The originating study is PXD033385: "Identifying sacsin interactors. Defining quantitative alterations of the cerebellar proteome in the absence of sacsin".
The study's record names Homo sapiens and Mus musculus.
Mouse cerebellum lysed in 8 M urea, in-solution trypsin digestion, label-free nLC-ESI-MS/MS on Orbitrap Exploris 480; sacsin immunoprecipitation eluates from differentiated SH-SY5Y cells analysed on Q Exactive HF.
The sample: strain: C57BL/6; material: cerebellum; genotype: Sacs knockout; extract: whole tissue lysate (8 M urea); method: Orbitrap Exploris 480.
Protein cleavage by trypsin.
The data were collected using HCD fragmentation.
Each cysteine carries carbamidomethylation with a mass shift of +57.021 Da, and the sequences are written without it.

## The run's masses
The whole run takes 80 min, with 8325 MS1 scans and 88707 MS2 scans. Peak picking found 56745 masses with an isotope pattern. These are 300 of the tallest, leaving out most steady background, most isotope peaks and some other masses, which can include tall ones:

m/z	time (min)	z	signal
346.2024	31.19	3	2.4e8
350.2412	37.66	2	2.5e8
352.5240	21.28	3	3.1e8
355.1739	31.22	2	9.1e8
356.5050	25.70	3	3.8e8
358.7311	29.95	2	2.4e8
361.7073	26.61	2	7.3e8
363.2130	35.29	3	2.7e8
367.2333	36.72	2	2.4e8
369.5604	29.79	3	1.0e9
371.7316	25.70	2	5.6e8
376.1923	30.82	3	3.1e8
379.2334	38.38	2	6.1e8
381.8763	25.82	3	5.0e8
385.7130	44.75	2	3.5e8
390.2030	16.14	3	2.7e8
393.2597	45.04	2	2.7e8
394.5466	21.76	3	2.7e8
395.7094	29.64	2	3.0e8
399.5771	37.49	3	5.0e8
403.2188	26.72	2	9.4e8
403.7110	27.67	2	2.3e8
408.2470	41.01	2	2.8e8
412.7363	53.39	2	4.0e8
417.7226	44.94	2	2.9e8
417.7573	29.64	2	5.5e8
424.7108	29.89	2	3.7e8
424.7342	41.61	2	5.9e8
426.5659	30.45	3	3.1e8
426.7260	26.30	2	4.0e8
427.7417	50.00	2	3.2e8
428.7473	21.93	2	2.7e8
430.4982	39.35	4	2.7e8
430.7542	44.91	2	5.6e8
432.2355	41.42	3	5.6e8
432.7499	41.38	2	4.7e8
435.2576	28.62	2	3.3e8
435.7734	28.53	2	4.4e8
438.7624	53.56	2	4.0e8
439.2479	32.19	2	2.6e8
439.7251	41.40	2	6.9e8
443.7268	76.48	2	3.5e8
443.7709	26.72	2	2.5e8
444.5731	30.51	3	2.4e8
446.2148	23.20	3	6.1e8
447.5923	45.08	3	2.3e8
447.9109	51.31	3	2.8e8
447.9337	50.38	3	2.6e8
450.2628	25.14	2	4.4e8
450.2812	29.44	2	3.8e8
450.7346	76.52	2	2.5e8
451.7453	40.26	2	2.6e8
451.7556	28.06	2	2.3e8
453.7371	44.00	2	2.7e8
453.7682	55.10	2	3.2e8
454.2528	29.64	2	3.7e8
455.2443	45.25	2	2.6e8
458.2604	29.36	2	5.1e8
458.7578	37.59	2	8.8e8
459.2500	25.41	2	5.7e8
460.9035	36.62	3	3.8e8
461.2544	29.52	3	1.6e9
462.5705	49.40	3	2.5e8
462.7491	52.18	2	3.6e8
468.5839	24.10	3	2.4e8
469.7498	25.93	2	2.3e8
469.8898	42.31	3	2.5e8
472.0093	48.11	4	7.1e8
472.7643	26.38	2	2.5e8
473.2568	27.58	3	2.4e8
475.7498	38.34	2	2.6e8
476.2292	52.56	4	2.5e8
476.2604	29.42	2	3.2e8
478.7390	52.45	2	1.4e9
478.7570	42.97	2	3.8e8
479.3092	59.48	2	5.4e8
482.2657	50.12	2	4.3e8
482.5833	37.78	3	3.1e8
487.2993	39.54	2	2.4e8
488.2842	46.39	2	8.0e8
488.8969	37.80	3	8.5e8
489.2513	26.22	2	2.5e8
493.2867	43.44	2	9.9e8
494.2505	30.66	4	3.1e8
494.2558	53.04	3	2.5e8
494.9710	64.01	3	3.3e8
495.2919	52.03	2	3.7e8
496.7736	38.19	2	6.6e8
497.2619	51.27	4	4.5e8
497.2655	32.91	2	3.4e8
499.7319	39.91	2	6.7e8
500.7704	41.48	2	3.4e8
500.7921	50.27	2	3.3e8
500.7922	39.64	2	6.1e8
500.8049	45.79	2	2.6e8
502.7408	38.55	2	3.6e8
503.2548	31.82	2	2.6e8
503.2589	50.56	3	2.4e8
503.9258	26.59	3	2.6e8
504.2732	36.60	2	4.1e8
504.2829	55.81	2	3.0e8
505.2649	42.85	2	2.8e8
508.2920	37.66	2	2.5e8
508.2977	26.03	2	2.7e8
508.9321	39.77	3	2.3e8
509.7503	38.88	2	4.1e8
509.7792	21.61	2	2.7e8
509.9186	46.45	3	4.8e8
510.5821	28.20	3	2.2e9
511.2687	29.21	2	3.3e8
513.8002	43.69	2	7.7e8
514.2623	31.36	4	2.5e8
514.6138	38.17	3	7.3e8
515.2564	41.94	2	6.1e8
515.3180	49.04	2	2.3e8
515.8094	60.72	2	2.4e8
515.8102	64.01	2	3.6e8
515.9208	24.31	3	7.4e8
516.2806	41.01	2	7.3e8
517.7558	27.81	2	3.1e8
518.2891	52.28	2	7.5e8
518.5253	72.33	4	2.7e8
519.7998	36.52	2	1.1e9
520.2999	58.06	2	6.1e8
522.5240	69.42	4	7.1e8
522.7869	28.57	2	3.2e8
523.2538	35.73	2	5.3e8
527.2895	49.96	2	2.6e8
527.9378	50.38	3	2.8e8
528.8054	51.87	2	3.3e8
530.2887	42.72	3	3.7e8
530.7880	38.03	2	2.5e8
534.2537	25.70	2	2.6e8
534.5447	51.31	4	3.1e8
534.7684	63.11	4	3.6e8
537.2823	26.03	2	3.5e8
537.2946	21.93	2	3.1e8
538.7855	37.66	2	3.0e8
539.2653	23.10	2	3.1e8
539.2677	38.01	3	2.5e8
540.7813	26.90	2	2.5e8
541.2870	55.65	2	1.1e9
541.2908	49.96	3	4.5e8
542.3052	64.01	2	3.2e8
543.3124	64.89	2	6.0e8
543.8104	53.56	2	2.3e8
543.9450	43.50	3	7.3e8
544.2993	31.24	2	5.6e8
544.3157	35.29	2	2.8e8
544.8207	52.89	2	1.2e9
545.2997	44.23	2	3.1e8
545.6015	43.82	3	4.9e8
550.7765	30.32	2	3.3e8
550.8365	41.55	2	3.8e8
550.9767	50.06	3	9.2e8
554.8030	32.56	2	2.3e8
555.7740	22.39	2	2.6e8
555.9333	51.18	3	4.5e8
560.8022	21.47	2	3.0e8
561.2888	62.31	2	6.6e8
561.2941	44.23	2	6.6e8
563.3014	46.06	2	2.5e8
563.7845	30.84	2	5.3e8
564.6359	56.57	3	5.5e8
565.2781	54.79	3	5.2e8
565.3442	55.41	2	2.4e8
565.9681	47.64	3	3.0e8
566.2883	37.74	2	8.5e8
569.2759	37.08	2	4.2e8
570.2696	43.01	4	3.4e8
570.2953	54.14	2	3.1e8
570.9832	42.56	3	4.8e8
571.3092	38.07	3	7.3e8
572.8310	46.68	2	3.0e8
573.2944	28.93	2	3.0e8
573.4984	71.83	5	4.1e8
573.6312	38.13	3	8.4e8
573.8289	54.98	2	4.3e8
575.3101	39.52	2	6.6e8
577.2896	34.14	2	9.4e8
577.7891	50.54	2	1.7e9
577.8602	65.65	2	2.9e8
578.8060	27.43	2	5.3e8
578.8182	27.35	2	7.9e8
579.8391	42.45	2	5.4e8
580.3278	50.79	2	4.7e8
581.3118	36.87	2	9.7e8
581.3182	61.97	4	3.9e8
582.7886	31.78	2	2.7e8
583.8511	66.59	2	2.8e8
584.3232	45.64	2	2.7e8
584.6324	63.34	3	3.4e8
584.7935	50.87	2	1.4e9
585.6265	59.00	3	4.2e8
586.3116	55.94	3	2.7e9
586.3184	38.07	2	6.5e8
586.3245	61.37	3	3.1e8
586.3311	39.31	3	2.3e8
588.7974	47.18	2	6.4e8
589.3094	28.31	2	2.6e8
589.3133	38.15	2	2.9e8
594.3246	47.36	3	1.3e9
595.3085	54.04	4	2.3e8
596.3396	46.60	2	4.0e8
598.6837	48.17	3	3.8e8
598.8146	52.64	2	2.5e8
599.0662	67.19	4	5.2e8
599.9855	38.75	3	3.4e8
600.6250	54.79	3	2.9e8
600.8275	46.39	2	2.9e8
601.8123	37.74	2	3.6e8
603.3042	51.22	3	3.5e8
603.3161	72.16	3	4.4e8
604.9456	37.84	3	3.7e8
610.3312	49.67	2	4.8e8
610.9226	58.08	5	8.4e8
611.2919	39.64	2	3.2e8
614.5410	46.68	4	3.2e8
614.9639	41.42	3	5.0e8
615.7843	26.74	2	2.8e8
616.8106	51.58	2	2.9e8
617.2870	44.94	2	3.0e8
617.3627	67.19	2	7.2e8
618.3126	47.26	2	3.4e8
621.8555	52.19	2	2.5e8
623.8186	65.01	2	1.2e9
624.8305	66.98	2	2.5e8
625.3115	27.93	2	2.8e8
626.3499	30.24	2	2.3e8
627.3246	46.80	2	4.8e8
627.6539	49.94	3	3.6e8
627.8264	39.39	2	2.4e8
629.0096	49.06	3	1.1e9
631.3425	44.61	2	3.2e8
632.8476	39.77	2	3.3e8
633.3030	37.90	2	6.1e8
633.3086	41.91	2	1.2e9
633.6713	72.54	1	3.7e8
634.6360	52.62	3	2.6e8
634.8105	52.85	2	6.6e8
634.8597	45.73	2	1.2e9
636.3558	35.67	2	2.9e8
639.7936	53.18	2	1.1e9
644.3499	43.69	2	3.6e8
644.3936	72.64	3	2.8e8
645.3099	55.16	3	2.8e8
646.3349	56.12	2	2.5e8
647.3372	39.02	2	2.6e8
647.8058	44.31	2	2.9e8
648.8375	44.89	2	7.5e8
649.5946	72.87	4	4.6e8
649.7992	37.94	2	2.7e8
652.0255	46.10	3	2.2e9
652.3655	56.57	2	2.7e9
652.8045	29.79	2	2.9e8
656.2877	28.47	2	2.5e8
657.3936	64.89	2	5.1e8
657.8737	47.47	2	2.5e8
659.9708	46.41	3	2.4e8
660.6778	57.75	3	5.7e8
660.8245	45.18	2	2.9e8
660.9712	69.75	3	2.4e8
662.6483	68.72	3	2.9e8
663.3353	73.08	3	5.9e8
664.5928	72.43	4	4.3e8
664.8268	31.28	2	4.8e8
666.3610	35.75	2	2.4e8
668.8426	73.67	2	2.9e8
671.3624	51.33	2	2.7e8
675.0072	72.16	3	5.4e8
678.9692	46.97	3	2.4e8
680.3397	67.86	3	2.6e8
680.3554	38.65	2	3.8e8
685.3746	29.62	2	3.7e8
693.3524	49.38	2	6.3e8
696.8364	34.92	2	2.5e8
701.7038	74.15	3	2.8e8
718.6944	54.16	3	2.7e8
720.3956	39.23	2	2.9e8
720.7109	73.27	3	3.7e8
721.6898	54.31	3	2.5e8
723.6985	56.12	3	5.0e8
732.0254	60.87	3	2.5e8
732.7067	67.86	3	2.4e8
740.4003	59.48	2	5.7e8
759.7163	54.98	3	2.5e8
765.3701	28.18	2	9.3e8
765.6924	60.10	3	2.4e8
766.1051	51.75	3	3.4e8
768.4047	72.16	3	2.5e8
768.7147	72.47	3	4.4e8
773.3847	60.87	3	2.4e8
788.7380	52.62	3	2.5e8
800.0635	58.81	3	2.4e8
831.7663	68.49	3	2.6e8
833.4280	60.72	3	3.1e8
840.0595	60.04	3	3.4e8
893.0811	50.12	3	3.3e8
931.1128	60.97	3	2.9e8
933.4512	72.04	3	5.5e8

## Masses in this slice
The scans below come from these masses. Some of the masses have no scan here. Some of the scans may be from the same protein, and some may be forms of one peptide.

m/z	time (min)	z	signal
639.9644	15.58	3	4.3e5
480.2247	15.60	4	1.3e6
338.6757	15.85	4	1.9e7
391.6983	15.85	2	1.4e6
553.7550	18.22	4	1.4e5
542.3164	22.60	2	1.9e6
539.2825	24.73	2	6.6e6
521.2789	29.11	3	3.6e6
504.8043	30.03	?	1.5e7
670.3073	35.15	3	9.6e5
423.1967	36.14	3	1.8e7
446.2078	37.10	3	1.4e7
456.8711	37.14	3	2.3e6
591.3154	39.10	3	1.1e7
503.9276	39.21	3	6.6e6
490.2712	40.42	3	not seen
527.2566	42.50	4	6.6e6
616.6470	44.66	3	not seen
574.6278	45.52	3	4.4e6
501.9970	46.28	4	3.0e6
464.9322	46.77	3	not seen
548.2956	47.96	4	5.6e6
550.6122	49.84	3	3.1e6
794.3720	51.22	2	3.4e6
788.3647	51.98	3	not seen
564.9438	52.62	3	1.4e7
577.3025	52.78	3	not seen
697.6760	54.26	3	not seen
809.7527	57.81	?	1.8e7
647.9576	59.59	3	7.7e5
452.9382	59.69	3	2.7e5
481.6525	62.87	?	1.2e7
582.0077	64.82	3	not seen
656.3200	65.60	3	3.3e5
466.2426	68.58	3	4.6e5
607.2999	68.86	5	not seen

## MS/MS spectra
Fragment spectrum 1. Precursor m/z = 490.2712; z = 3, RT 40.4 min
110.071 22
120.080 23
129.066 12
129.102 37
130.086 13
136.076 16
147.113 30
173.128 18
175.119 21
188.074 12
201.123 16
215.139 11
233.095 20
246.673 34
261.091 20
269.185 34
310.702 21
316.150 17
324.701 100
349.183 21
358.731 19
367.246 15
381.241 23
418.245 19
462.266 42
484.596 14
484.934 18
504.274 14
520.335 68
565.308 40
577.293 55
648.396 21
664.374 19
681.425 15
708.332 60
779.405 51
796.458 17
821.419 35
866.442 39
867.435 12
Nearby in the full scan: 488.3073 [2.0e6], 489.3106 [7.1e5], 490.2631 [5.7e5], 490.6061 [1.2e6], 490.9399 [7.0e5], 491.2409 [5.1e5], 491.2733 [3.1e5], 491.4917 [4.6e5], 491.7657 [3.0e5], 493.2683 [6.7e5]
Best match: LRLHQLMDLSSR - 0.99
Peak labels: 324.701 b5(2+); 520.335 b4; 708.332 y6; 577.293 y5; 462.266 y4; 821.419 y7; 381.241 b6(2+); 110.071 Imm-H; 175.119 y1; 648.396 b5; 349.183 y3; 173.128 LS-CO internal; 484.934 prec-NH3(3+)+i; 316.150 DLS internal; 201.123 LS internal; 504.274 b8(2+); 484.596 prec-NH3(3+)

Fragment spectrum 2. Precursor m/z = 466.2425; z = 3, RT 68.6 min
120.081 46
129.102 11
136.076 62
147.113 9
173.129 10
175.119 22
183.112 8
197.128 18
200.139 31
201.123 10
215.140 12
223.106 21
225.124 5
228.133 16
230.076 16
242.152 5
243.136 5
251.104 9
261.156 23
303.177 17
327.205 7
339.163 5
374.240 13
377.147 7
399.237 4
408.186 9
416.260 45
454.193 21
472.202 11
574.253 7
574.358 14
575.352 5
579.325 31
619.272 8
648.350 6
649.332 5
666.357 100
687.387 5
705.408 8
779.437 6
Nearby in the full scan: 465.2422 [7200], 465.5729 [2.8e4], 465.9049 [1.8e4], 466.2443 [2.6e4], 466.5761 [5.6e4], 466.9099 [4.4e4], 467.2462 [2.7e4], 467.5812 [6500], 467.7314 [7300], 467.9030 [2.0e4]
Best match: NLVDSYMSIINK - 0.99
Peak labels: 136.076 Imm-Y; 200.139 a2; 261.156 y2; 228.133 b2; 574.358 y5; 374.240 y3; 129.102 y1-H2O; 147.113 y1; 705.408 y6; 327.205 b3; 687.387 y6-H2O

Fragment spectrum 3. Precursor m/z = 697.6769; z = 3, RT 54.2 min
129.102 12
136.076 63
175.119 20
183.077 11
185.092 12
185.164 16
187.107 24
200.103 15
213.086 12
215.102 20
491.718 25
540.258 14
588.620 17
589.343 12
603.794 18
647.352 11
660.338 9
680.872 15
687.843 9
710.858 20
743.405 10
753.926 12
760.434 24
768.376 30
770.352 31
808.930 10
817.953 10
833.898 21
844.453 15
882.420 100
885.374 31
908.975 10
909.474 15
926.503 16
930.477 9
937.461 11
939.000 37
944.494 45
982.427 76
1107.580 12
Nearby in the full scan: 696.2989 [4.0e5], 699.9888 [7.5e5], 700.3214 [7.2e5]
Best match: DVIPMDTLGPDGYATVDRR - 0.90
Peak labels: 882.420 y16(2+); 136.076 Imm-Y; 768.376 y14(2+); 187.107 a2; 833.898 y15(2+); 215.102 b2; 175.119 y1; 710.858 y13(2+); 603.794 y11(2+); 588.620 y16(3+); 660.338 y12(2+)

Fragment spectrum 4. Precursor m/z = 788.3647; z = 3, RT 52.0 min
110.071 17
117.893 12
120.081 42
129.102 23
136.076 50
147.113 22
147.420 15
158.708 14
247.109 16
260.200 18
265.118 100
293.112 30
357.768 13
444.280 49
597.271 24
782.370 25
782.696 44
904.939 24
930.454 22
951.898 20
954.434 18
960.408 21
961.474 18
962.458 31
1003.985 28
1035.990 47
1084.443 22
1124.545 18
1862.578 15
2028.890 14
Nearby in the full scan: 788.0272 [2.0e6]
Best match: EYFDYVREHYGNAM[Oxidation]QPSIK - 0.90
Peak labels: 265.118 a2; 136.076 Imm-Y; 444.280 y4; 1035.990 y17(2+); 782.696 prec-NH3(3+); 120.081 Imm-F; 962.458 y16(2+); 293.112 b2; 1003.985 y17-CH4SO(2+); 782.370 prec-H2O(3+); 904.939 y15(2+); 129.102 y1-H2O; 930.454 y16-CH4SO(2+); 147.113 y1; 960.408 b15(2+); 951.898 b15-NH3(2+); 260.200 y2; 961.474 y9; 1124.545 y10; 110.071 Imm-H

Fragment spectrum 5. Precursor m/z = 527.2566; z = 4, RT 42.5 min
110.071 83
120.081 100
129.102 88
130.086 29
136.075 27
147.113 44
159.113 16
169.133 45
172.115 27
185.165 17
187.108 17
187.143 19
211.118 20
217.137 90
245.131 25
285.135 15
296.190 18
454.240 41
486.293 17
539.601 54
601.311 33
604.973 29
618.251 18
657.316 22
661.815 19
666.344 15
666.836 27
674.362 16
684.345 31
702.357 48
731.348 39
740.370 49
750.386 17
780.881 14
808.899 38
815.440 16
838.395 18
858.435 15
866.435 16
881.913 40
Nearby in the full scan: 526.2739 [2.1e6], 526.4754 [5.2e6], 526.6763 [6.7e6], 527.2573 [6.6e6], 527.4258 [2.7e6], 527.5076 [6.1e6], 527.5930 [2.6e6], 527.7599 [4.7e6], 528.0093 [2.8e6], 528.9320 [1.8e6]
Best match: MIVSDVMQQAHHDQPLEK - 0.90
Peak labels: 217.137 a2; 129.102 y1-H2O; 110.071 Imm-H; 147.113 y1; 881.913 y15(2+); 731.348 y12(2+); 130.086 y1-NH3; 245.131 b2; 657.316 y11-NH3(2+); 838.395 y14(2+); 486.293 y4; 866.435 y7; 780.881 y13(2+)

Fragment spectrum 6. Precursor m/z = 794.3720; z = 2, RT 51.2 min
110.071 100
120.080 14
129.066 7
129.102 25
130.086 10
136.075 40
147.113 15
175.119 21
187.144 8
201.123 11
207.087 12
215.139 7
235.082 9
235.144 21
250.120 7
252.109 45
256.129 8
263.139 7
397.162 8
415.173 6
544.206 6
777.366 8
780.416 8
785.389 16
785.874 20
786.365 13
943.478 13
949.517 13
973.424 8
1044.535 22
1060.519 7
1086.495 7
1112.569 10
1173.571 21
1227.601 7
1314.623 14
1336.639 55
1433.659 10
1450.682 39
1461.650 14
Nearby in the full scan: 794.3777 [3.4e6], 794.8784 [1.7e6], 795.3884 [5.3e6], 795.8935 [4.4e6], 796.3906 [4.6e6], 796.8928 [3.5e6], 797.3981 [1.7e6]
Best match: HNYETYLEYISR - 0.99
Peak labels: 110.071 Imm-H; 1336.639 y10; 252.109 b2; 136.075 Imm-Y; 1450.682 y11; 1044.535 y8; 1173.571 y9; 175.119 y1; 943.478 y7; 201.123 IS internal; 1433.659 y11-NH3; 235.082 b2-NH3; 397.162 b3-H2O; 780.416 y6; 415.173 b3; 544.206 b4

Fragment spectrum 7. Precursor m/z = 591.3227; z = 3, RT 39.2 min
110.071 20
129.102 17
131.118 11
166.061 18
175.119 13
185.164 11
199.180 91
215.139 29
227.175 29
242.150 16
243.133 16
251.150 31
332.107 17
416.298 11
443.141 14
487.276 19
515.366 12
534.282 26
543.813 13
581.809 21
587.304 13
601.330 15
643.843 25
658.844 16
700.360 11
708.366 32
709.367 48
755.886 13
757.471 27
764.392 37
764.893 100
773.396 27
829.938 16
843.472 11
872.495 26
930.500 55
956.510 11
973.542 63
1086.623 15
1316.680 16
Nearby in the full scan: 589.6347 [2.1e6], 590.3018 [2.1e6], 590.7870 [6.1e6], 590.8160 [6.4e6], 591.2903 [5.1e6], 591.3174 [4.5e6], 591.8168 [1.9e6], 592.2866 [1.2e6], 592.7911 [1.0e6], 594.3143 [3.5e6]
Best match: ILQTDDITDNQVLRK - 0.99
Peak labels: 199.180 a2; 973.542 y8; 709.367 y12(2+); 764.392 y13-H2O(2+); 215.139 IT internal; 227.175 b2; 757.471 y6; 773.396 y13(2+); 872.495 y7; 487.276 y8(2+); 129.102 y1-H2O; 332.107 TDD internal; 1316.680 y11; 242.150 LQ internal; 658.844 y11(2+); 829.938 y14(2+); 1086.623 y9; 601.330 y10(2+); 543.813 y9(2+); 515.366 y4; 416.298 y3; 956.510 y8-NH3; 700.360 y12-H2O(2+)

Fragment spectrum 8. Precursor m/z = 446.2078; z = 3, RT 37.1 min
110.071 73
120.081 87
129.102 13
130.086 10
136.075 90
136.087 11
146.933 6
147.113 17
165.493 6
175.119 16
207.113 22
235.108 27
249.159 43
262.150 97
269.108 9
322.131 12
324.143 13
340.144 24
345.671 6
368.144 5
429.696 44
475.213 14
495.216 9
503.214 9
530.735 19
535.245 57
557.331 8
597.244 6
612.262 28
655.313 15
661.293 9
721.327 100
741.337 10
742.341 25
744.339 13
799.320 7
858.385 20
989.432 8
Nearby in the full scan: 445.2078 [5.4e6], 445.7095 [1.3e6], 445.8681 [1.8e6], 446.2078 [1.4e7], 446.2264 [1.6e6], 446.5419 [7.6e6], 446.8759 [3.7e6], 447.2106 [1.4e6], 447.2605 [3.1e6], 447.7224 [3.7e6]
Best match: IYAMHWGTDSR - 0.99
Peak labels: 721.327 y6; 262.150 y2; 136.075 Imm-Y; 110.071 Imm-H; 535.245 y5; 429.696 y7(2+); 249.159 a2; 612.262 y10(2+); 235.108 YA internal; 340.144 AMH internal; 207.113 YA-CO internal; 858.385 y7; 530.735 y9(2+); 175.119 y1; 324.143 HW internal; 495.216 y8(2+); 269.108 MH internal; 989.432 y8

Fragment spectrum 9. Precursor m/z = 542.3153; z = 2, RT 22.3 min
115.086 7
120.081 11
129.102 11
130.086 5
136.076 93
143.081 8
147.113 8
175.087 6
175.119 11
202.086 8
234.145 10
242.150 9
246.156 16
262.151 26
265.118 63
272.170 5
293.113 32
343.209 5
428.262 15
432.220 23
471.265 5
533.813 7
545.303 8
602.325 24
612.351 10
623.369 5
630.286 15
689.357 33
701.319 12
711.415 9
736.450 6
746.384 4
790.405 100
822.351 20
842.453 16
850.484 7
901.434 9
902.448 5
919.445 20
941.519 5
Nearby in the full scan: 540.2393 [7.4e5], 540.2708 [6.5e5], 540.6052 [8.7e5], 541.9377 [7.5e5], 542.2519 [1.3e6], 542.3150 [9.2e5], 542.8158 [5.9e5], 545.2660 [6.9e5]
Best match: QRLPQLNSK - 0.90
Peak labels: 129.102 y1-H2O; 234.145 y2; 147.113 y1; 850.484 b7; 533.813 prec-NH3(2+); 736.450 b6; 130.086 y1-NH3; 623.369 b5
Another precursor seems to contribute: YETSGIGEAR [z=2] - 175.119 y1; 246.156 y2; 293.113 b2; 432.220 y4; 545.303 y5; 602.325 y6; 689.357 y7; 790.405 y8; 919.445 y9

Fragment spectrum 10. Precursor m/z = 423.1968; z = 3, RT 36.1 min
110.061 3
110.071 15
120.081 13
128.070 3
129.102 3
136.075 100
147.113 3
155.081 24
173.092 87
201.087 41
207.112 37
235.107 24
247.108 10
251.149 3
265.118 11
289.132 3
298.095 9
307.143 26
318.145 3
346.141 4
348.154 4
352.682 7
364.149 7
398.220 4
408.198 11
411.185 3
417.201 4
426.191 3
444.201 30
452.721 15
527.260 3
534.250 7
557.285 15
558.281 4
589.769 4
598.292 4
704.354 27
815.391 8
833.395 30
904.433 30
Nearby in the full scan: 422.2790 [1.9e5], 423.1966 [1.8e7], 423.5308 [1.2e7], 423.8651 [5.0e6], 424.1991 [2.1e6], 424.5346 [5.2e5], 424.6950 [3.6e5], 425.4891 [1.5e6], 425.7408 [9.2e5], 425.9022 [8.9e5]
Best match: AEYAEFLHCK - 0.99
Peak labels: 136.075 Imm-Y; 173.092 a2; 201.087 b2; 207.112 YA-CO internal; 904.433 y7; 833.395 y6; 444.201 y3; 704.354 y5; 307.143 y2; 235.107 YA internal; 452.721 y7(2+); 110.071 Imm-H; 557.285 y4; 120.081 Imm-F; 408.198 y6-H2O(2+); 298.095 HC internal; 815.391 y6-H2O; 534.250 y8(2+); 364.149 b3; 352.682 y5(2+); 398.220 FLH internal; 348.154 AEF internal; 589.769 y9-H2O(2+); 417.201 y6(2+); 346.141 b3-H2O; 129.102 y1-H2O; 147.113 y1; 426.191 y3-H2O; 527.260 EFLH internal; 251.149 LH internal; 289.132 y2-H2O

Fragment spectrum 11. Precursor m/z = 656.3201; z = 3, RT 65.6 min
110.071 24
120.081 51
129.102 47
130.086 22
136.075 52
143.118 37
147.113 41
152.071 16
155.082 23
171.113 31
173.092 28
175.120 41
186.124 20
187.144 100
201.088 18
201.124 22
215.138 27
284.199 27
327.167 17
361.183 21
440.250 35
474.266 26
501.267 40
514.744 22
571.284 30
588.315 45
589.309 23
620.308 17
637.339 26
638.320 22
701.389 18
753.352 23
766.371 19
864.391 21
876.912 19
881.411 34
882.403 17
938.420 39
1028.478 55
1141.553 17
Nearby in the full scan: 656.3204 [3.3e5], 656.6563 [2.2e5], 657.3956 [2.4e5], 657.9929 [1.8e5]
Best match: TIPGTALVEM[Oxidation]GDEYAVER - 0.90
Peak labels: 187.144 a2; 136.075 Imm-Y; 175.120 y1; 938.420 y8; 440.250 PGTAL internal; 881.411 y7; 284.199 a3; 215.138 b2; 637.339 y5; 474.266 y4; 766.371 y6; 876.912 y16(2+); 620.308 y5-NH3; 327.167 PGTA internal

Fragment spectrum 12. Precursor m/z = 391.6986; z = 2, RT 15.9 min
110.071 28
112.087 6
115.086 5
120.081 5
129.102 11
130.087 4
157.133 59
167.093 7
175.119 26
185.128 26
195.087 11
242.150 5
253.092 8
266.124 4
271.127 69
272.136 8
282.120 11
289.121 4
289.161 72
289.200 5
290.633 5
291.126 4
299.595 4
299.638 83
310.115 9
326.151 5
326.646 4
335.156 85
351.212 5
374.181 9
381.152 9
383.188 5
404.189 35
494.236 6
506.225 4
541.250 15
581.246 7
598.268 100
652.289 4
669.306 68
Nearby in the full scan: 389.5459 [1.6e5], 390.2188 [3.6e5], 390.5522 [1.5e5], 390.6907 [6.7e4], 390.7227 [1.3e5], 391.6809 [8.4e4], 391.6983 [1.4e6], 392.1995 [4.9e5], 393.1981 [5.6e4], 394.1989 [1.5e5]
Best match: LAGHDNR - 0.99
Peak labels: 598.268 y5; 335.156 y6(2+); 299.638 y5(2+); 289.161 y2; 271.127 y4(2+); 669.306 y6; 157.133 a2; 404.189 y3; 110.071 Imm-H; 185.128 b2; 175.119 y1; 541.250 y4; 195.087 GH internal; 381.152 AGHD internal; 310.115 GHD internal; 272.136 y2-NH3; 253.092 HD internal; 581.246 y5-NH3; 167.093 GH-CO internal; 494.236 b5; 112.087 Imm-R-NH3; 326.151 y6-H2O(2+); 290.633 y5-H2O(2+); 383.188 prec-NH3(2+); 242.150 b3; 291.126 y5-NH3(2+); 266.124 AGH internal; 326.646 y6-NH3(2+)

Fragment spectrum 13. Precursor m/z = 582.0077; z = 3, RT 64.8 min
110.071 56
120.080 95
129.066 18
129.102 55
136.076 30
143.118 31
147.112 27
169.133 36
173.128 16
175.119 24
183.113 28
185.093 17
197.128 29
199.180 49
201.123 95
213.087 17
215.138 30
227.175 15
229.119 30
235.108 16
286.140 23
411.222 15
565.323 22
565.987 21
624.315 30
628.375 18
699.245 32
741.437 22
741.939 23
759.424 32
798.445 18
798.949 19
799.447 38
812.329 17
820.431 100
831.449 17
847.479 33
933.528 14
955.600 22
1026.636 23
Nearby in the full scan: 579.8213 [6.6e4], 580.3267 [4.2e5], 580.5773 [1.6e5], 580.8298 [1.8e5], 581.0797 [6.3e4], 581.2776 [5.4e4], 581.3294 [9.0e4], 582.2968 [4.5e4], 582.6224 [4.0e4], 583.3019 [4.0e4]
Best match: LLDFTQAQLLQGLRK - 0.75; or LLDFTQAQILQGLRK - 0.10
Peak labels (top candidate): 120.080 Imm-F; 129.102 y1-H2O; 199.180 a2; 799.447 b14(2+); 759.424 y13(2+); 147.112 y1; 1026.636 y9; 955.600 y8; 628.375 y11(2+); 227.175 b2

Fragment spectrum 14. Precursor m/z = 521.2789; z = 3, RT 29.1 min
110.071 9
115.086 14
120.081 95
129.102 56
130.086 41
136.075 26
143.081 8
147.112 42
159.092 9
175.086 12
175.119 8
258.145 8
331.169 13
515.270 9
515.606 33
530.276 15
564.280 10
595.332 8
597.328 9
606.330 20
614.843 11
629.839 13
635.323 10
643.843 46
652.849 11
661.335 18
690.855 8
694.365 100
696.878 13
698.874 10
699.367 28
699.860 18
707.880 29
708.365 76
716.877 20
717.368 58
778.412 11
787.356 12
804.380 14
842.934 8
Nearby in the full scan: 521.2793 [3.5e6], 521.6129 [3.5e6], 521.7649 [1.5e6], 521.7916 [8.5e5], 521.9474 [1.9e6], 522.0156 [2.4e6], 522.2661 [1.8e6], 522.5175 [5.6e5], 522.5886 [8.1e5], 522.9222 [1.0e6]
Best match: FWRENAVRLNEK - 0.99
Peak labels: 120.081 Imm-F; 708.365 b11(2+); 129.102 y1-H2O; 643.843 b10(2+); 147.112 y1; 130.086 y1-NH3; 515.606 prec-NH3(3+); 707.880 y11(2+); 699.367 b11-H2O(2+); 606.330 y10-NH3(2+); 699.860 b11-NH3(2+); 530.276 b8(2+); 804.380 b6; 787.356 b6-NH3; 614.843 y10(2+); 698.874 y11-H2O(2+); 635.323 b10-NH3(2+); 515.270 prec-H2O(3+); 159.092 Imm-W; 258.145 y2-H2O

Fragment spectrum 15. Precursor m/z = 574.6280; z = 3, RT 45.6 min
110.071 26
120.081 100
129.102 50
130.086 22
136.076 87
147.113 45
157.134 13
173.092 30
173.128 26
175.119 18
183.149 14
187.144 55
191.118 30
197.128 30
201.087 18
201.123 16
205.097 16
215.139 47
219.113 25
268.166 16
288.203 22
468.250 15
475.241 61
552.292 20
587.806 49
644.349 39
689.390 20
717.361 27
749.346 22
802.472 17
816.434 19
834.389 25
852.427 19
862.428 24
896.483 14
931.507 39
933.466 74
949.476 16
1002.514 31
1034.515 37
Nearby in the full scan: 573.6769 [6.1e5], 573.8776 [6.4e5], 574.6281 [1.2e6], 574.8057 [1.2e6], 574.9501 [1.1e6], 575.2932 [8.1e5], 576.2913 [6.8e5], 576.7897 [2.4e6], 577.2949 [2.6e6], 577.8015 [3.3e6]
Best match: EAAYLAGLVSREDAEK - 0.90
Peak labels: 136.076 Imm-Y; 933.466 y8; 129.102 y1-H2O; 587.806 y11(2+); 147.113 y1; 644.349 y12(2+); 173.092 a2; 717.361 y13-NH3(2+); 834.389 y7; 130.086 y1-NH3; 552.292 y10(2+); 201.087 b2

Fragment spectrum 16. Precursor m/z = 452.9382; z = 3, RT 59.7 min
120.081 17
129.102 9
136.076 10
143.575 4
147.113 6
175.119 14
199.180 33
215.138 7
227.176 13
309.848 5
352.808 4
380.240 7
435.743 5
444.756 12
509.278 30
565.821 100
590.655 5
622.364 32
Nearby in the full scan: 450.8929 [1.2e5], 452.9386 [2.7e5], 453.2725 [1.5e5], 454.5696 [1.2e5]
Best match: LLLEEAIMLRR - 0.99
Peak labels: 565.821 y9(2+); 199.180 a2; 622.364 y10(2+); 509.278 y8(2+); 175.119 y1; 227.176 b2; 444.756 y7(2+); 380.240 y6(2+)

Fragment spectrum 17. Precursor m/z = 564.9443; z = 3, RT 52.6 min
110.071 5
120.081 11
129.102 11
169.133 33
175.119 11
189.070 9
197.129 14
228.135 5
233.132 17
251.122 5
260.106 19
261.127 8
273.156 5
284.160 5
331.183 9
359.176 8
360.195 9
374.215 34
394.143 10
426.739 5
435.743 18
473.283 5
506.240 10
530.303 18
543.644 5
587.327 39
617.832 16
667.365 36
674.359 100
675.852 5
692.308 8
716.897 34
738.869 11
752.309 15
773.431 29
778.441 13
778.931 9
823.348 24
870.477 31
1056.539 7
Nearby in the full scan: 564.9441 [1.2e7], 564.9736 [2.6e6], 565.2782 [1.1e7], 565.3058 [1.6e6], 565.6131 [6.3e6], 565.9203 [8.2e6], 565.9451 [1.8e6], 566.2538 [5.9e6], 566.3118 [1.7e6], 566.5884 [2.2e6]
Best match: MGAVFMDAPVSGGVGAAR - 0.99
Peak labels: 674.359 y8; 587.327 y7; 374.215 y4; 169.133 PV-CO internal; 870.477 y10; 773.431 y9; 823.348 b8; 260.106 b3; 435.743 y10(2+); 530.303 y6; 752.309 b7; 197.129 PV internal; 120.081 Imm-F; 175.119 y1; 394.143 FMD internal; 506.240 b5; 331.183 a4; 189.070 b2; 359.176 b4; 1056.539 y12; 473.283 y5; 426.739 y10-H2O(2+); 228.135 GAV internal; 284.160 PVS internal

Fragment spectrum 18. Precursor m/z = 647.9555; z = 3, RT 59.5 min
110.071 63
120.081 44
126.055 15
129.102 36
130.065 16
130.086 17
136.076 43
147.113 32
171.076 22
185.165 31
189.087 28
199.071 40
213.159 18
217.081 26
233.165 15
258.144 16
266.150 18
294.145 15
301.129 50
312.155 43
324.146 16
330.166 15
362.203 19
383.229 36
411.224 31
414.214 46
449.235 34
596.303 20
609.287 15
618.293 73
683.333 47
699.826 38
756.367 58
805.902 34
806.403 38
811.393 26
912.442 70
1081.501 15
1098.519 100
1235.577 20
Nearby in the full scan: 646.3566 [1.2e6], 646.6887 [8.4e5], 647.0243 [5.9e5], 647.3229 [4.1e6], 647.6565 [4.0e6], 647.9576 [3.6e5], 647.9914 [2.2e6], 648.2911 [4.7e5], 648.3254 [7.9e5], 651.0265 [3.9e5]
Best match: FLELACDSQEDVDSWK - 0.60
Peak labels: 120.081 Imm-F; 129.102 y1-H2O; 147.113 y1; 362.203 a3; 130.086 y1-NH3; 233.165 a2
Another precursor seems to contribute: ESLVLYHWTQSFSSQK [z=3] - 217.081 b2; 330.166 b3; 449.235 y4; 596.303 y5; 683.333 y6; 811.393 y7; 912.442 y8; 1098.519 y9; 1235.577 y10

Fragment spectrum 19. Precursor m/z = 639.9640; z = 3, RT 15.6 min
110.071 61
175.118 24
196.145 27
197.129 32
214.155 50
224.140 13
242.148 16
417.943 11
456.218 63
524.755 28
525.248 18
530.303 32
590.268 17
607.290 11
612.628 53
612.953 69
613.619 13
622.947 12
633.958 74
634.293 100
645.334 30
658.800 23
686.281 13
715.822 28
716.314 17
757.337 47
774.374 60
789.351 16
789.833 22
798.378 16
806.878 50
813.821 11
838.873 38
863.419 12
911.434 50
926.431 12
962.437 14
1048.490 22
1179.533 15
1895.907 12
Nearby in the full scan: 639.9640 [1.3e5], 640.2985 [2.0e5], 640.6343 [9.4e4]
Best match: QLVM[Oxidation]NHMHHEDQQVR - 0.99
Peak labels: 634.293 prec-NH3(3+); 633.958 prec-H2O(3+); 456.218 y7(2+); 110.071 Imm-H; 774.374 y6; 806.878 y13-CH4SO(2+); 911.434 y7; 214.155 a2; 757.337 y6-NH3; 838.873 y13(2+); 530.303 y4; 645.334 y5; 524.755 y8(2+); 715.822 y11(2+); 175.118 y1; 658.800 y10(2+); 1048.490 y8; 590.268 y9(2+); 789.351 y12(2+); 242.148 b2; 1179.533 y9; 224.140 b2-H2O; 686.281 b11-NH3(2+)

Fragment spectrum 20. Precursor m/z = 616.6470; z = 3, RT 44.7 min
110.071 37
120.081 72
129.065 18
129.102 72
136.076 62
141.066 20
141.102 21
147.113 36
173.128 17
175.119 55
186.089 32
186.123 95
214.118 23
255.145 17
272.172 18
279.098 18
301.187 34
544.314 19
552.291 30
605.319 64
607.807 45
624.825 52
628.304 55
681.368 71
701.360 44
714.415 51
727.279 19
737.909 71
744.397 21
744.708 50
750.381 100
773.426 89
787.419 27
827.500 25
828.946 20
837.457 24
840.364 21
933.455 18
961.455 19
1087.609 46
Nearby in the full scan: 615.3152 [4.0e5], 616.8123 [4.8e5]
Best match: GGAENGQFPYLGEVKPGK - 0.90
Peak labels: 186.123 y2-H2O; 120.081 Imm-F; 129.102 y1-H2O; 136.076 Imm-Y; 714.415 y7; 1087.609 y10; 147.113 y1; 301.187 y3; 186.089 b3; 827.500 y8; 840.364 b9-H2O; 544.314 y10(2+)

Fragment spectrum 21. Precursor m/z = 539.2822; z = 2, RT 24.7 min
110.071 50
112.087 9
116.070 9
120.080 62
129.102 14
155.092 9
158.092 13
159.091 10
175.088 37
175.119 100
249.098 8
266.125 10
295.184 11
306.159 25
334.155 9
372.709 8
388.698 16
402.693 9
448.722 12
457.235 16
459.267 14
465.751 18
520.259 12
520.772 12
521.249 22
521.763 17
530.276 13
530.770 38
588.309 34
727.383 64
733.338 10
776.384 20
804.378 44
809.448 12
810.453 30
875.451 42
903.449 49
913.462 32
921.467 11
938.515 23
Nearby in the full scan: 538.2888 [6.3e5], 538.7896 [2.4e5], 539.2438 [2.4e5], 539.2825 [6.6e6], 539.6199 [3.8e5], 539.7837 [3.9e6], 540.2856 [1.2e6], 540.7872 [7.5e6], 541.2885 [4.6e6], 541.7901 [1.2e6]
Against scan 14, this peptide measures about 484.27 Da lighter. Recurring here: that scan's b6. Moved by the same mass, divided by the ion's charge: that scan's y10(2+) to 372.709 (y6(2+) here), y11(2+) to 465.751 (y7(2+) here).
Best match: FWRENAVR - 0.99
Peak labels: 175.119 y1; 727.383 y6-NH3; 120.080 Imm-F; 903.449 b7; 804.378 b6; 875.451 a7; 530.770 prec-NH3(2+); 588.309 y5; 913.462 y7-NH3; 306.159 a2; 776.384 a6; 465.751 y7(2+); 457.235 y7-NH3(2+); 459.267 y4; 530.276 prec-H2O(2+); 158.092 y1-NH3; 733.338 b5; 159.091 Imm-W; 334.155 b2; 112.087 Imm-R-NH3; 402.693 b6(2+); 372.709 y6(2+)

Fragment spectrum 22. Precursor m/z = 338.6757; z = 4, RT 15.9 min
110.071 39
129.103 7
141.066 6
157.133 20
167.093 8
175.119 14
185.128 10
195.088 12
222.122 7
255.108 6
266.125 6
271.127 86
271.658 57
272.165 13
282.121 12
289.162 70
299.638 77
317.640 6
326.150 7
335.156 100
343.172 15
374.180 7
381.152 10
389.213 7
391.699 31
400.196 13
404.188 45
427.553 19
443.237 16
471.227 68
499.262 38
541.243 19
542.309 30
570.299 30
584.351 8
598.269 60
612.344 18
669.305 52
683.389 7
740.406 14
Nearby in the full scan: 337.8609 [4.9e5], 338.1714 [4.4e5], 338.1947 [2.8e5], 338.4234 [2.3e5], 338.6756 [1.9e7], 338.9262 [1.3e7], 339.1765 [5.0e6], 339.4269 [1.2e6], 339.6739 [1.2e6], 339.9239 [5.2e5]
Relative to scan 12, the neutral mass is about 569.29 Da heavier. The two peak together, so the shorter may have broken off the longer in the ion source. Shared peaks include scan 12's y2, y3, y4, y4(2+), y5, y5(2+), y6 and y6(2+).
Best match: ADRAGVLAGHDNR - 0.99
Peak labels: 335.156 y6(2+); 271.127 y4(2+); 299.638 y5(2+); 289.162 y2; 471.227 b5; 598.269 y5; 669.305 y6; 404.188 y3; 110.071 Imm-H; 391.699 y7(2+); 570.299 b6; 157.133 LA-CO internal; 427.553 y12(3+); 541.243 y4; 443.237 a5; 343.172 b3; 175.119 y1; 400.196 DRAG internal; 195.088 GH internal; 185.128 LA internal; 381.152 AGHD internal; 167.093 GH-CO internal; 683.389 b7; 389.213 y11(3+); 266.125 AGH internal

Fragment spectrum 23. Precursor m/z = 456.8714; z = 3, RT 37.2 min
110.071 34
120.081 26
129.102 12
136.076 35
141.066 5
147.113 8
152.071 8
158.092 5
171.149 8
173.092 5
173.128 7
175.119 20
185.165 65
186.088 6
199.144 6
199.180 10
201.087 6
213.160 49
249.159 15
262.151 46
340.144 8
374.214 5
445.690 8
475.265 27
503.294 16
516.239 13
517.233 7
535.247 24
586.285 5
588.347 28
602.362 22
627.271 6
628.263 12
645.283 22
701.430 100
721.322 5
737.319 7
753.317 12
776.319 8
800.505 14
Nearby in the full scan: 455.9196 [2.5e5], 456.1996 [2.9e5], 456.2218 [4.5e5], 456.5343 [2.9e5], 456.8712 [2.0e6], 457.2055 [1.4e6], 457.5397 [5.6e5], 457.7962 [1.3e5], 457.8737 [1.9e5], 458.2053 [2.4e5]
Compared with scan 8, this peptide measures about 31.99 Da heavier. Recurring here: that scan's y1, y2 and y5. Shifted by that mass, divided by the ion's charge: that scan's y6 to 753.317, y7(2+) to 445.690, y10(2+) to 628.263.
Best match: IYAMHW[Dioxidation]GTDSR - 0.85
Peak labels: 262.151 y2; 136.076 Imm-Y; 110.071 Imm-H; 535.247 y5; 175.119 y1; 249.159 a2; 628.263 y10(2+); 753.317 y6; 445.690 y7(2+); 340.144 AMH internal; 517.233 y5-H2O; 158.092 y1-NH3

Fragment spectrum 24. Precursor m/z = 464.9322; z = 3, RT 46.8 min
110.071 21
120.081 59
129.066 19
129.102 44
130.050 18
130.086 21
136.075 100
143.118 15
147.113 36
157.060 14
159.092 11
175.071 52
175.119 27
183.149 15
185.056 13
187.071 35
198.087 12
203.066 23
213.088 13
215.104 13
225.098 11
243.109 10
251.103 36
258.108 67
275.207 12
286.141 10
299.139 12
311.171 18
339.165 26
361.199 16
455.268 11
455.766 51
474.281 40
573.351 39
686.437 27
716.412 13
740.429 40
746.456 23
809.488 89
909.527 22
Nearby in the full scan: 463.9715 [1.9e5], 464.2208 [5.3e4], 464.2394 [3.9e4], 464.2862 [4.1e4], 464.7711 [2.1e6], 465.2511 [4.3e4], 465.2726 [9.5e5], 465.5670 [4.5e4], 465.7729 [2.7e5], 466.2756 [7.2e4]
Best match: GAVDAAVPT[Dehydrated]NIIAAK - 0.35
Peak labels: 809.488 y8; 129.102 y1-H2O; 147.113 y1; 130.086 y1-NH3; 129.066 b2

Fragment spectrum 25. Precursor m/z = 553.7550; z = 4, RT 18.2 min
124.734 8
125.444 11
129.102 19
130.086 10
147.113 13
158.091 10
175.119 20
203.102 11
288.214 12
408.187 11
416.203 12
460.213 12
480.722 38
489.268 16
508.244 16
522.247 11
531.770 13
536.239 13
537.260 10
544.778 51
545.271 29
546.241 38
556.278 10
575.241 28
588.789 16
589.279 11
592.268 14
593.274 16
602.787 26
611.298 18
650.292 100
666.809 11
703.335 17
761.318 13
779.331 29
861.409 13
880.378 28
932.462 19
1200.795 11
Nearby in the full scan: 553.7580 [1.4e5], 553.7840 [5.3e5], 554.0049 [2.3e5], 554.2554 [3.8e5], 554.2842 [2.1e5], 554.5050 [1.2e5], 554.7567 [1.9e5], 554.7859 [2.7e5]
Best match: RSSEDKQEMLQTEGSQCAK - 0.99
Peak labels: 650.292 y6; 546.241 b9(2+); 480.722 b8(2+); 779.331 y7; 575.241 b5; 880.378 y8; 602.787 b10(2+); 129.102 y1-H2O; 703.335 b6; 593.274 y5; 147.113 y1; 761.318 y7-H2O; 460.213 b4; 416.203 b7(2+); 666.809 b11(2+); 130.086 y1-NH3

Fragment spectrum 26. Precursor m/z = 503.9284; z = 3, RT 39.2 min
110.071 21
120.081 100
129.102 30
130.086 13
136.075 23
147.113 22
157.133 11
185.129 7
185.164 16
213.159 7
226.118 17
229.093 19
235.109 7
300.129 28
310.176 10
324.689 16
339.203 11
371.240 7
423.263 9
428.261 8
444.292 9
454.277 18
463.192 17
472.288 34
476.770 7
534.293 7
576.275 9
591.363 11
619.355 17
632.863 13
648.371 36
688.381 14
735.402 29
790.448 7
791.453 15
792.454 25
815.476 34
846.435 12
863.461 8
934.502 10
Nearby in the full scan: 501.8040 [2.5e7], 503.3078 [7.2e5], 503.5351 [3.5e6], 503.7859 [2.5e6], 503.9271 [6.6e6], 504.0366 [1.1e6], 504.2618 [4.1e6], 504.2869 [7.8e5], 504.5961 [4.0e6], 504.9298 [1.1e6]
Best match: NNAYLAQSPQLYK - 0.99
Peak labels: 648.371 y5; 129.102 y1-H2O; 735.402 y6; 300.129 b3; 136.075 Imm-Y; 147.113 y1; 229.093 b2; 463.192 b4; 324.689 y5(2+); 130.086 y1-NH3; 846.435 y7-NH3; 339.203 PQL internal; 310.176 y2; 934.502 y8; 423.263 y3; 576.275 b5; 863.461 y7; 534.293 y4-NH3

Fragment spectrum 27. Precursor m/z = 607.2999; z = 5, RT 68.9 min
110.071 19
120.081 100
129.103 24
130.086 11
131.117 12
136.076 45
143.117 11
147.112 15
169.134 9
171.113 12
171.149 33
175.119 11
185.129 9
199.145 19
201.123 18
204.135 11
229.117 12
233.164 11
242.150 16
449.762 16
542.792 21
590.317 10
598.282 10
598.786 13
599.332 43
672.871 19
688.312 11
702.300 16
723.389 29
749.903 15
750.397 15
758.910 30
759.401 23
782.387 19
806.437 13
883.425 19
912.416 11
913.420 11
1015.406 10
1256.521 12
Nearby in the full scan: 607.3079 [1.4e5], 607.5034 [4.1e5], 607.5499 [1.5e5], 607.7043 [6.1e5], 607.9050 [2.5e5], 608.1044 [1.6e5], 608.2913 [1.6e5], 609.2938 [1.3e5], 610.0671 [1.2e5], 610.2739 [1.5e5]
Best match: LQEGYDHSYYFIATFIADHIRHHAK - 0.90
Peak labels: 120.081 Imm-F; 136.076 Imm-Y; 599.332 y10(2+); 758.910 y13(2+); 723.389 y12(2+); 129.103 y1-H2O; 542.792 y9(2+); 110.071 Imm-H; 672.871 y11(2+); 201.123 y2-NH3; 449.762 y7(2+); 242.150 b2; 702.300 b11(2+); 750.397 y13-NH3(2+); 147.112 y1; 749.903 y13-H2O(2+); 806.437 y14-H2O(2+); 1256.521 b10; 130.086 y1-NH3; 185.129 IA internal

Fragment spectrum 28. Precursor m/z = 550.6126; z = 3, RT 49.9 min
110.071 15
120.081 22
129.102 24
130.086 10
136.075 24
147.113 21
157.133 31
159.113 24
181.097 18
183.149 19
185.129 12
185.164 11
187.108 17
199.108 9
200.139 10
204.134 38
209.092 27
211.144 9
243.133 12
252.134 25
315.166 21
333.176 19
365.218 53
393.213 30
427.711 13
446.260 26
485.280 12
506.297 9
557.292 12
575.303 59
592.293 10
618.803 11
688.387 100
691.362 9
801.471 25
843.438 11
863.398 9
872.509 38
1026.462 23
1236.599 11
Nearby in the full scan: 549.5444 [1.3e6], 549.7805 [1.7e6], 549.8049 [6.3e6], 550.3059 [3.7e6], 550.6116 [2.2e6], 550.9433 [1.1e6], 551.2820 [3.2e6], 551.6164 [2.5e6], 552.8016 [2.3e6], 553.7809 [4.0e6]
Best match: SVQVPIYDFTTHSR - 0.90
Peak labels: 159.113 a2; 136.075 Imm-Y; 1026.462 y8; 120.081 Imm-F; 315.166 b3; 187.108 b2; 110.071 Imm-H; 618.803 y10(2+); 1236.599 y10; 863.398 y7
Another precursor seems to contribute: EPALLELEGK [z=2] - 147.113 y1; 204.134 y2; 333.176 y3; 446.260 y4; 575.303 y5; 688.387 y6; 801.471 y7; 872.509 y8

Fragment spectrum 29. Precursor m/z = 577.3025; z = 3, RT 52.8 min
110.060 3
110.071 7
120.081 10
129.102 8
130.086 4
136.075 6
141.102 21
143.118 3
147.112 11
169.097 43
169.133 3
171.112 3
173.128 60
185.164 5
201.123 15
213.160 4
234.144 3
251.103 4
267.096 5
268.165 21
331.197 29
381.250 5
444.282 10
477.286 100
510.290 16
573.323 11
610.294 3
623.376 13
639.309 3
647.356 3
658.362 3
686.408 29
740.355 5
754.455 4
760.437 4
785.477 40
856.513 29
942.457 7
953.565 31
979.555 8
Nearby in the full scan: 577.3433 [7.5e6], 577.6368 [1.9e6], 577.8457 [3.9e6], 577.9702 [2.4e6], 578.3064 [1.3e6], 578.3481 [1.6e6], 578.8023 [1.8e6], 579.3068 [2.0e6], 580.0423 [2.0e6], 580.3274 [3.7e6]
Best match: AHDIPILMVTSGGYQK - 0.90
Peak labels: 147.112 y1; 129.102 y1-H2O; 110.071 Imm-H; 136.075 Imm-Y; 740.355 y7; 130.086 y1-NH3; 760.437 b7; 647.356 b6; 639.309 y6
Another precursor seems to contribute: SIPAVLEIPSK [z=2] - 201.123 b2; 234.144 y2; 331.197 y3; 444.282 y4; 573.323 y5; 686.408 y6; 785.477 y7; 856.513 y8; 953.565 y9

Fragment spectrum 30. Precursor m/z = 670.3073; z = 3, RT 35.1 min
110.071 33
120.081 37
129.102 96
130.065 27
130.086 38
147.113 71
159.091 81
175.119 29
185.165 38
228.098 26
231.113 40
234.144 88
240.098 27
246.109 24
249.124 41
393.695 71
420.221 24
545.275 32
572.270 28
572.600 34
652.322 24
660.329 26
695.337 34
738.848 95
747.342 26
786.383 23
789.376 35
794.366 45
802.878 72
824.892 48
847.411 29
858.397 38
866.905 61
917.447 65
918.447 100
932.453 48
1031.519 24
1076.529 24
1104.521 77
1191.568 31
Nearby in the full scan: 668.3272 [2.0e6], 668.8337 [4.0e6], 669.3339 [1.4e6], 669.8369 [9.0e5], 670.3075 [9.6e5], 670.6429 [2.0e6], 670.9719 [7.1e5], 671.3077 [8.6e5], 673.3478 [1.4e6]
Best match: EFQQSNWHTVGCGFRR - 0.90
Peak labels: 738.848 y12(2+); 159.091 Imm-W; 802.878 y13(2+); 866.905 y14(2+); 794.366 y13-NH3(2+); 249.124 a2; 858.397 y14-NH3(2+); 120.081 Imm-F; 695.337 y5; 110.071 Imm-H; 545.275 y9(2+); 175.119 y1

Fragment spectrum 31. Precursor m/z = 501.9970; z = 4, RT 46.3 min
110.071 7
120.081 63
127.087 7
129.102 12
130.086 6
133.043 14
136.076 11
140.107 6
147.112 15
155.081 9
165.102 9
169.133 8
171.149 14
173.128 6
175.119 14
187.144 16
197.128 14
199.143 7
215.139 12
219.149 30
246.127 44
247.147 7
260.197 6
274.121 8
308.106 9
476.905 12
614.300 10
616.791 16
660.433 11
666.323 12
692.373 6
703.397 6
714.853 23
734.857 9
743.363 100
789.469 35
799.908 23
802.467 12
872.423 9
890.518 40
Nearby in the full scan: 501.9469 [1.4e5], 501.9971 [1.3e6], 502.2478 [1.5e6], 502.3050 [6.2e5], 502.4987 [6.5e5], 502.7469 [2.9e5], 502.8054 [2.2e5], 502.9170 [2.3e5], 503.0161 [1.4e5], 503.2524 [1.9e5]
Best match: VFCIGPVFRAEDSNTHR - 0.99
Peak labels: 743.363 y13(2+); 120.081 Imm-F; 246.127 CI-CO internal; 219.149 a2; 799.908 y14(2+); 714.853 y12(2+); 616.791 y10(2+); 133.043 Imm-C(cam); 197.128 PV internal; 175.119 y1; 666.323 y11(2+); 476.905 y12(3+); 614.300 y5; 734.857 y13-NH3(2+); 308.106 FC internal; 155.081 GP internal; 274.121 CI internal; 169.133 PV-CO internal; 110.071 Imm-H; 127.087 GP-CO internal; 247.147 b2

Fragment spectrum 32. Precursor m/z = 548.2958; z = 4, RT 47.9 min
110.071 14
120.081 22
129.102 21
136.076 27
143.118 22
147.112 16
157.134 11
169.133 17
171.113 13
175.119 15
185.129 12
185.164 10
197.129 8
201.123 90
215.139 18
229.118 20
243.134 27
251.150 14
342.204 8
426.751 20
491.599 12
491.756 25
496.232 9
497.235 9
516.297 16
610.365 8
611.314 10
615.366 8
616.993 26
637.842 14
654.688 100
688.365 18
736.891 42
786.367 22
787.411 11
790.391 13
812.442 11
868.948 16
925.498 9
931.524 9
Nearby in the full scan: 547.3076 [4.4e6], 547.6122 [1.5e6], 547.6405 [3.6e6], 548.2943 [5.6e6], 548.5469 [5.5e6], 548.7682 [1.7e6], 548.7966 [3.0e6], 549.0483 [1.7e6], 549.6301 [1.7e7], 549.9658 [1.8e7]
Best match: DILLRPELEELRNEHSAR - 0.90
Peak labels: 654.688 y16(3+); 201.123 a2; 616.993 y15(3+); 229.118 b2; 175.119 y1; 110.071 Imm-H; 790.391 y13(2+); 342.204 b3

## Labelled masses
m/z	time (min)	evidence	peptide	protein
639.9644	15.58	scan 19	QLVM[Oxidation]NHMHHEDQQVR	Atp6v1h
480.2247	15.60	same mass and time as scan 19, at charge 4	QLVM[Oxidation]NHMHHEDQQVR	Atp6v1h
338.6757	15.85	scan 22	ADRAGVLAGHDNR	Gnb1
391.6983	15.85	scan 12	LAGHDNR	Gnb1 (or a close relative)
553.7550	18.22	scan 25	RSSEDKQEMLQTEGSQCAK	Atp6v1h
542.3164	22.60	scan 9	QRLPQLNSK	Phyhipl
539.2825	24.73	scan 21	FWRENAVR	Atp6v1h
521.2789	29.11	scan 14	FWRENAVRLNEK	Atp6v1h
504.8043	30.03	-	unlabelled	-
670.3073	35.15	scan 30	EFQQSNWHTVGCGFRR	Mat2b
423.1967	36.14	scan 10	AEYAEFLHCK	Dnm3
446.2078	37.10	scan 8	IYAMHWGTDSR	Gnb1 (or a close relative)
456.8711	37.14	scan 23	IYAMHW[Dioxidation]GTDSR	Gnb1 (or a close relative)
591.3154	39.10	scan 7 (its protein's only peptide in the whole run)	ILQTDDITDNQVLRK	Bend6 (rests on one peptide)
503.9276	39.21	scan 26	NNAYLAQSPQLYK	Dars1
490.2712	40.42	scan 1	LRLHQLMDLSSR	Hspa12b
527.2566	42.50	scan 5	MIVSDVMQQAHHDQPLEK	Akap10
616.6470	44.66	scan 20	GGAENGQFPYLGEVKPGK	Magi2
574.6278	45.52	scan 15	EAAYLAGLVSREDAEK	Hspa12b
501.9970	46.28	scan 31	VFCIGPVFRAEDSNTHR	Dars1
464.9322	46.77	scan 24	GAVDAAVPT[Dehydrated]NIIAAK (only a guess)	Atp6v1h, if the peptide is right
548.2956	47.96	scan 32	DILLRPELEELRNEHSAR	Cyb5r3
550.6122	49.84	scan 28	SVQVPIYDFTTHSR	Uckl1
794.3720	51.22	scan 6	HNYETYLEYISR	Magi2
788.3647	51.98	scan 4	EYFDYVREHYGNAM[Oxidation]QPSIK	Phyhipl
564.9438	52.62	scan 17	MGAVFMDAPVSGGVGAAR	Hibadh
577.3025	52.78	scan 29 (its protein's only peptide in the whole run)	AHDIPILMVTSGGYQK	Hdac11 (rests on one peptide)
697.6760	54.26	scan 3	DVIPMDTLGPDGYATVDRR	Arvcf
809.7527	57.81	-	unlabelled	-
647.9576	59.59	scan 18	FLELACDSQEDVDSWK (uncertain)	Dnm3, if the peptide is right
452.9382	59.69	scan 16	LLLEEAIMLRR	Smarcal1
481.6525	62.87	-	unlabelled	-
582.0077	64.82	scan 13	LLDFTQAQLLQGLRK (I or L uncertain)	Nbas
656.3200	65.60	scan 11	TIPGTALVEM[Oxidation]GDEYAVER	Hnrnpll
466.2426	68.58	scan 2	NLVDSYMSIINK	Dnm3
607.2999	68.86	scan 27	LQEGYDHSYYFIATFIADHIRHHAK	Esd

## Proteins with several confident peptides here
- Scans 1 and 15: 2 peptides of Heat shock 70 kDa protein 12B (Hspa12b, Q9CZJ2). These scans cover residues 221-236 and 253-264 of its 685 residues.
- Scans 2 and 10: 2 peptides of Dynamin-3 (Dnm3, Q8BZ98). These scans cover residues 78-87 and 658-669 of its 863 residues. Scan 18 may belong here too.
- Scans 4 and 9: 2 peptides of Phytanoyl-CoA hydroxylase-interacting protein-like (Phyhipl, Q8BGT8). These scans cover residues 192-210 and 297-305 of its 375 residues.
- Scans 6 and 20: 2 peptides of Membrane-associated guanylate kinase, WW and PDZ domain-containing protein 2 (Magi2, Q9WVQ1). These scans cover residues 34-51 and 541-552 of its 1275 residues.
- Scans 8, 12, 22 and 23: 3 peptides of Guanine nucleotide-binding protein G(I)/G(S)/G(T) subunit beta-1 (Gnb1, P62874). These scans cover residues 58-68 and 302-314 of its 340 residues. 2 of the peptides could also come from a close relative.
- Scans 14, 19, 21 and 25: 4 peptides of V-type proton ATPase subunit H (Atp6v1h, Q8BVE3). These scans cover residues 57-75, 375-386 and 435-449 of its 483 residues. Scan 24 may belong here too.
- Scans 26 and 31: 2 peptides of Aspartate--tRNA ligase, cytoplasmic (Dars1, Q922B2). These scans cover residues 242-254 and 265-281 of its 501 residues.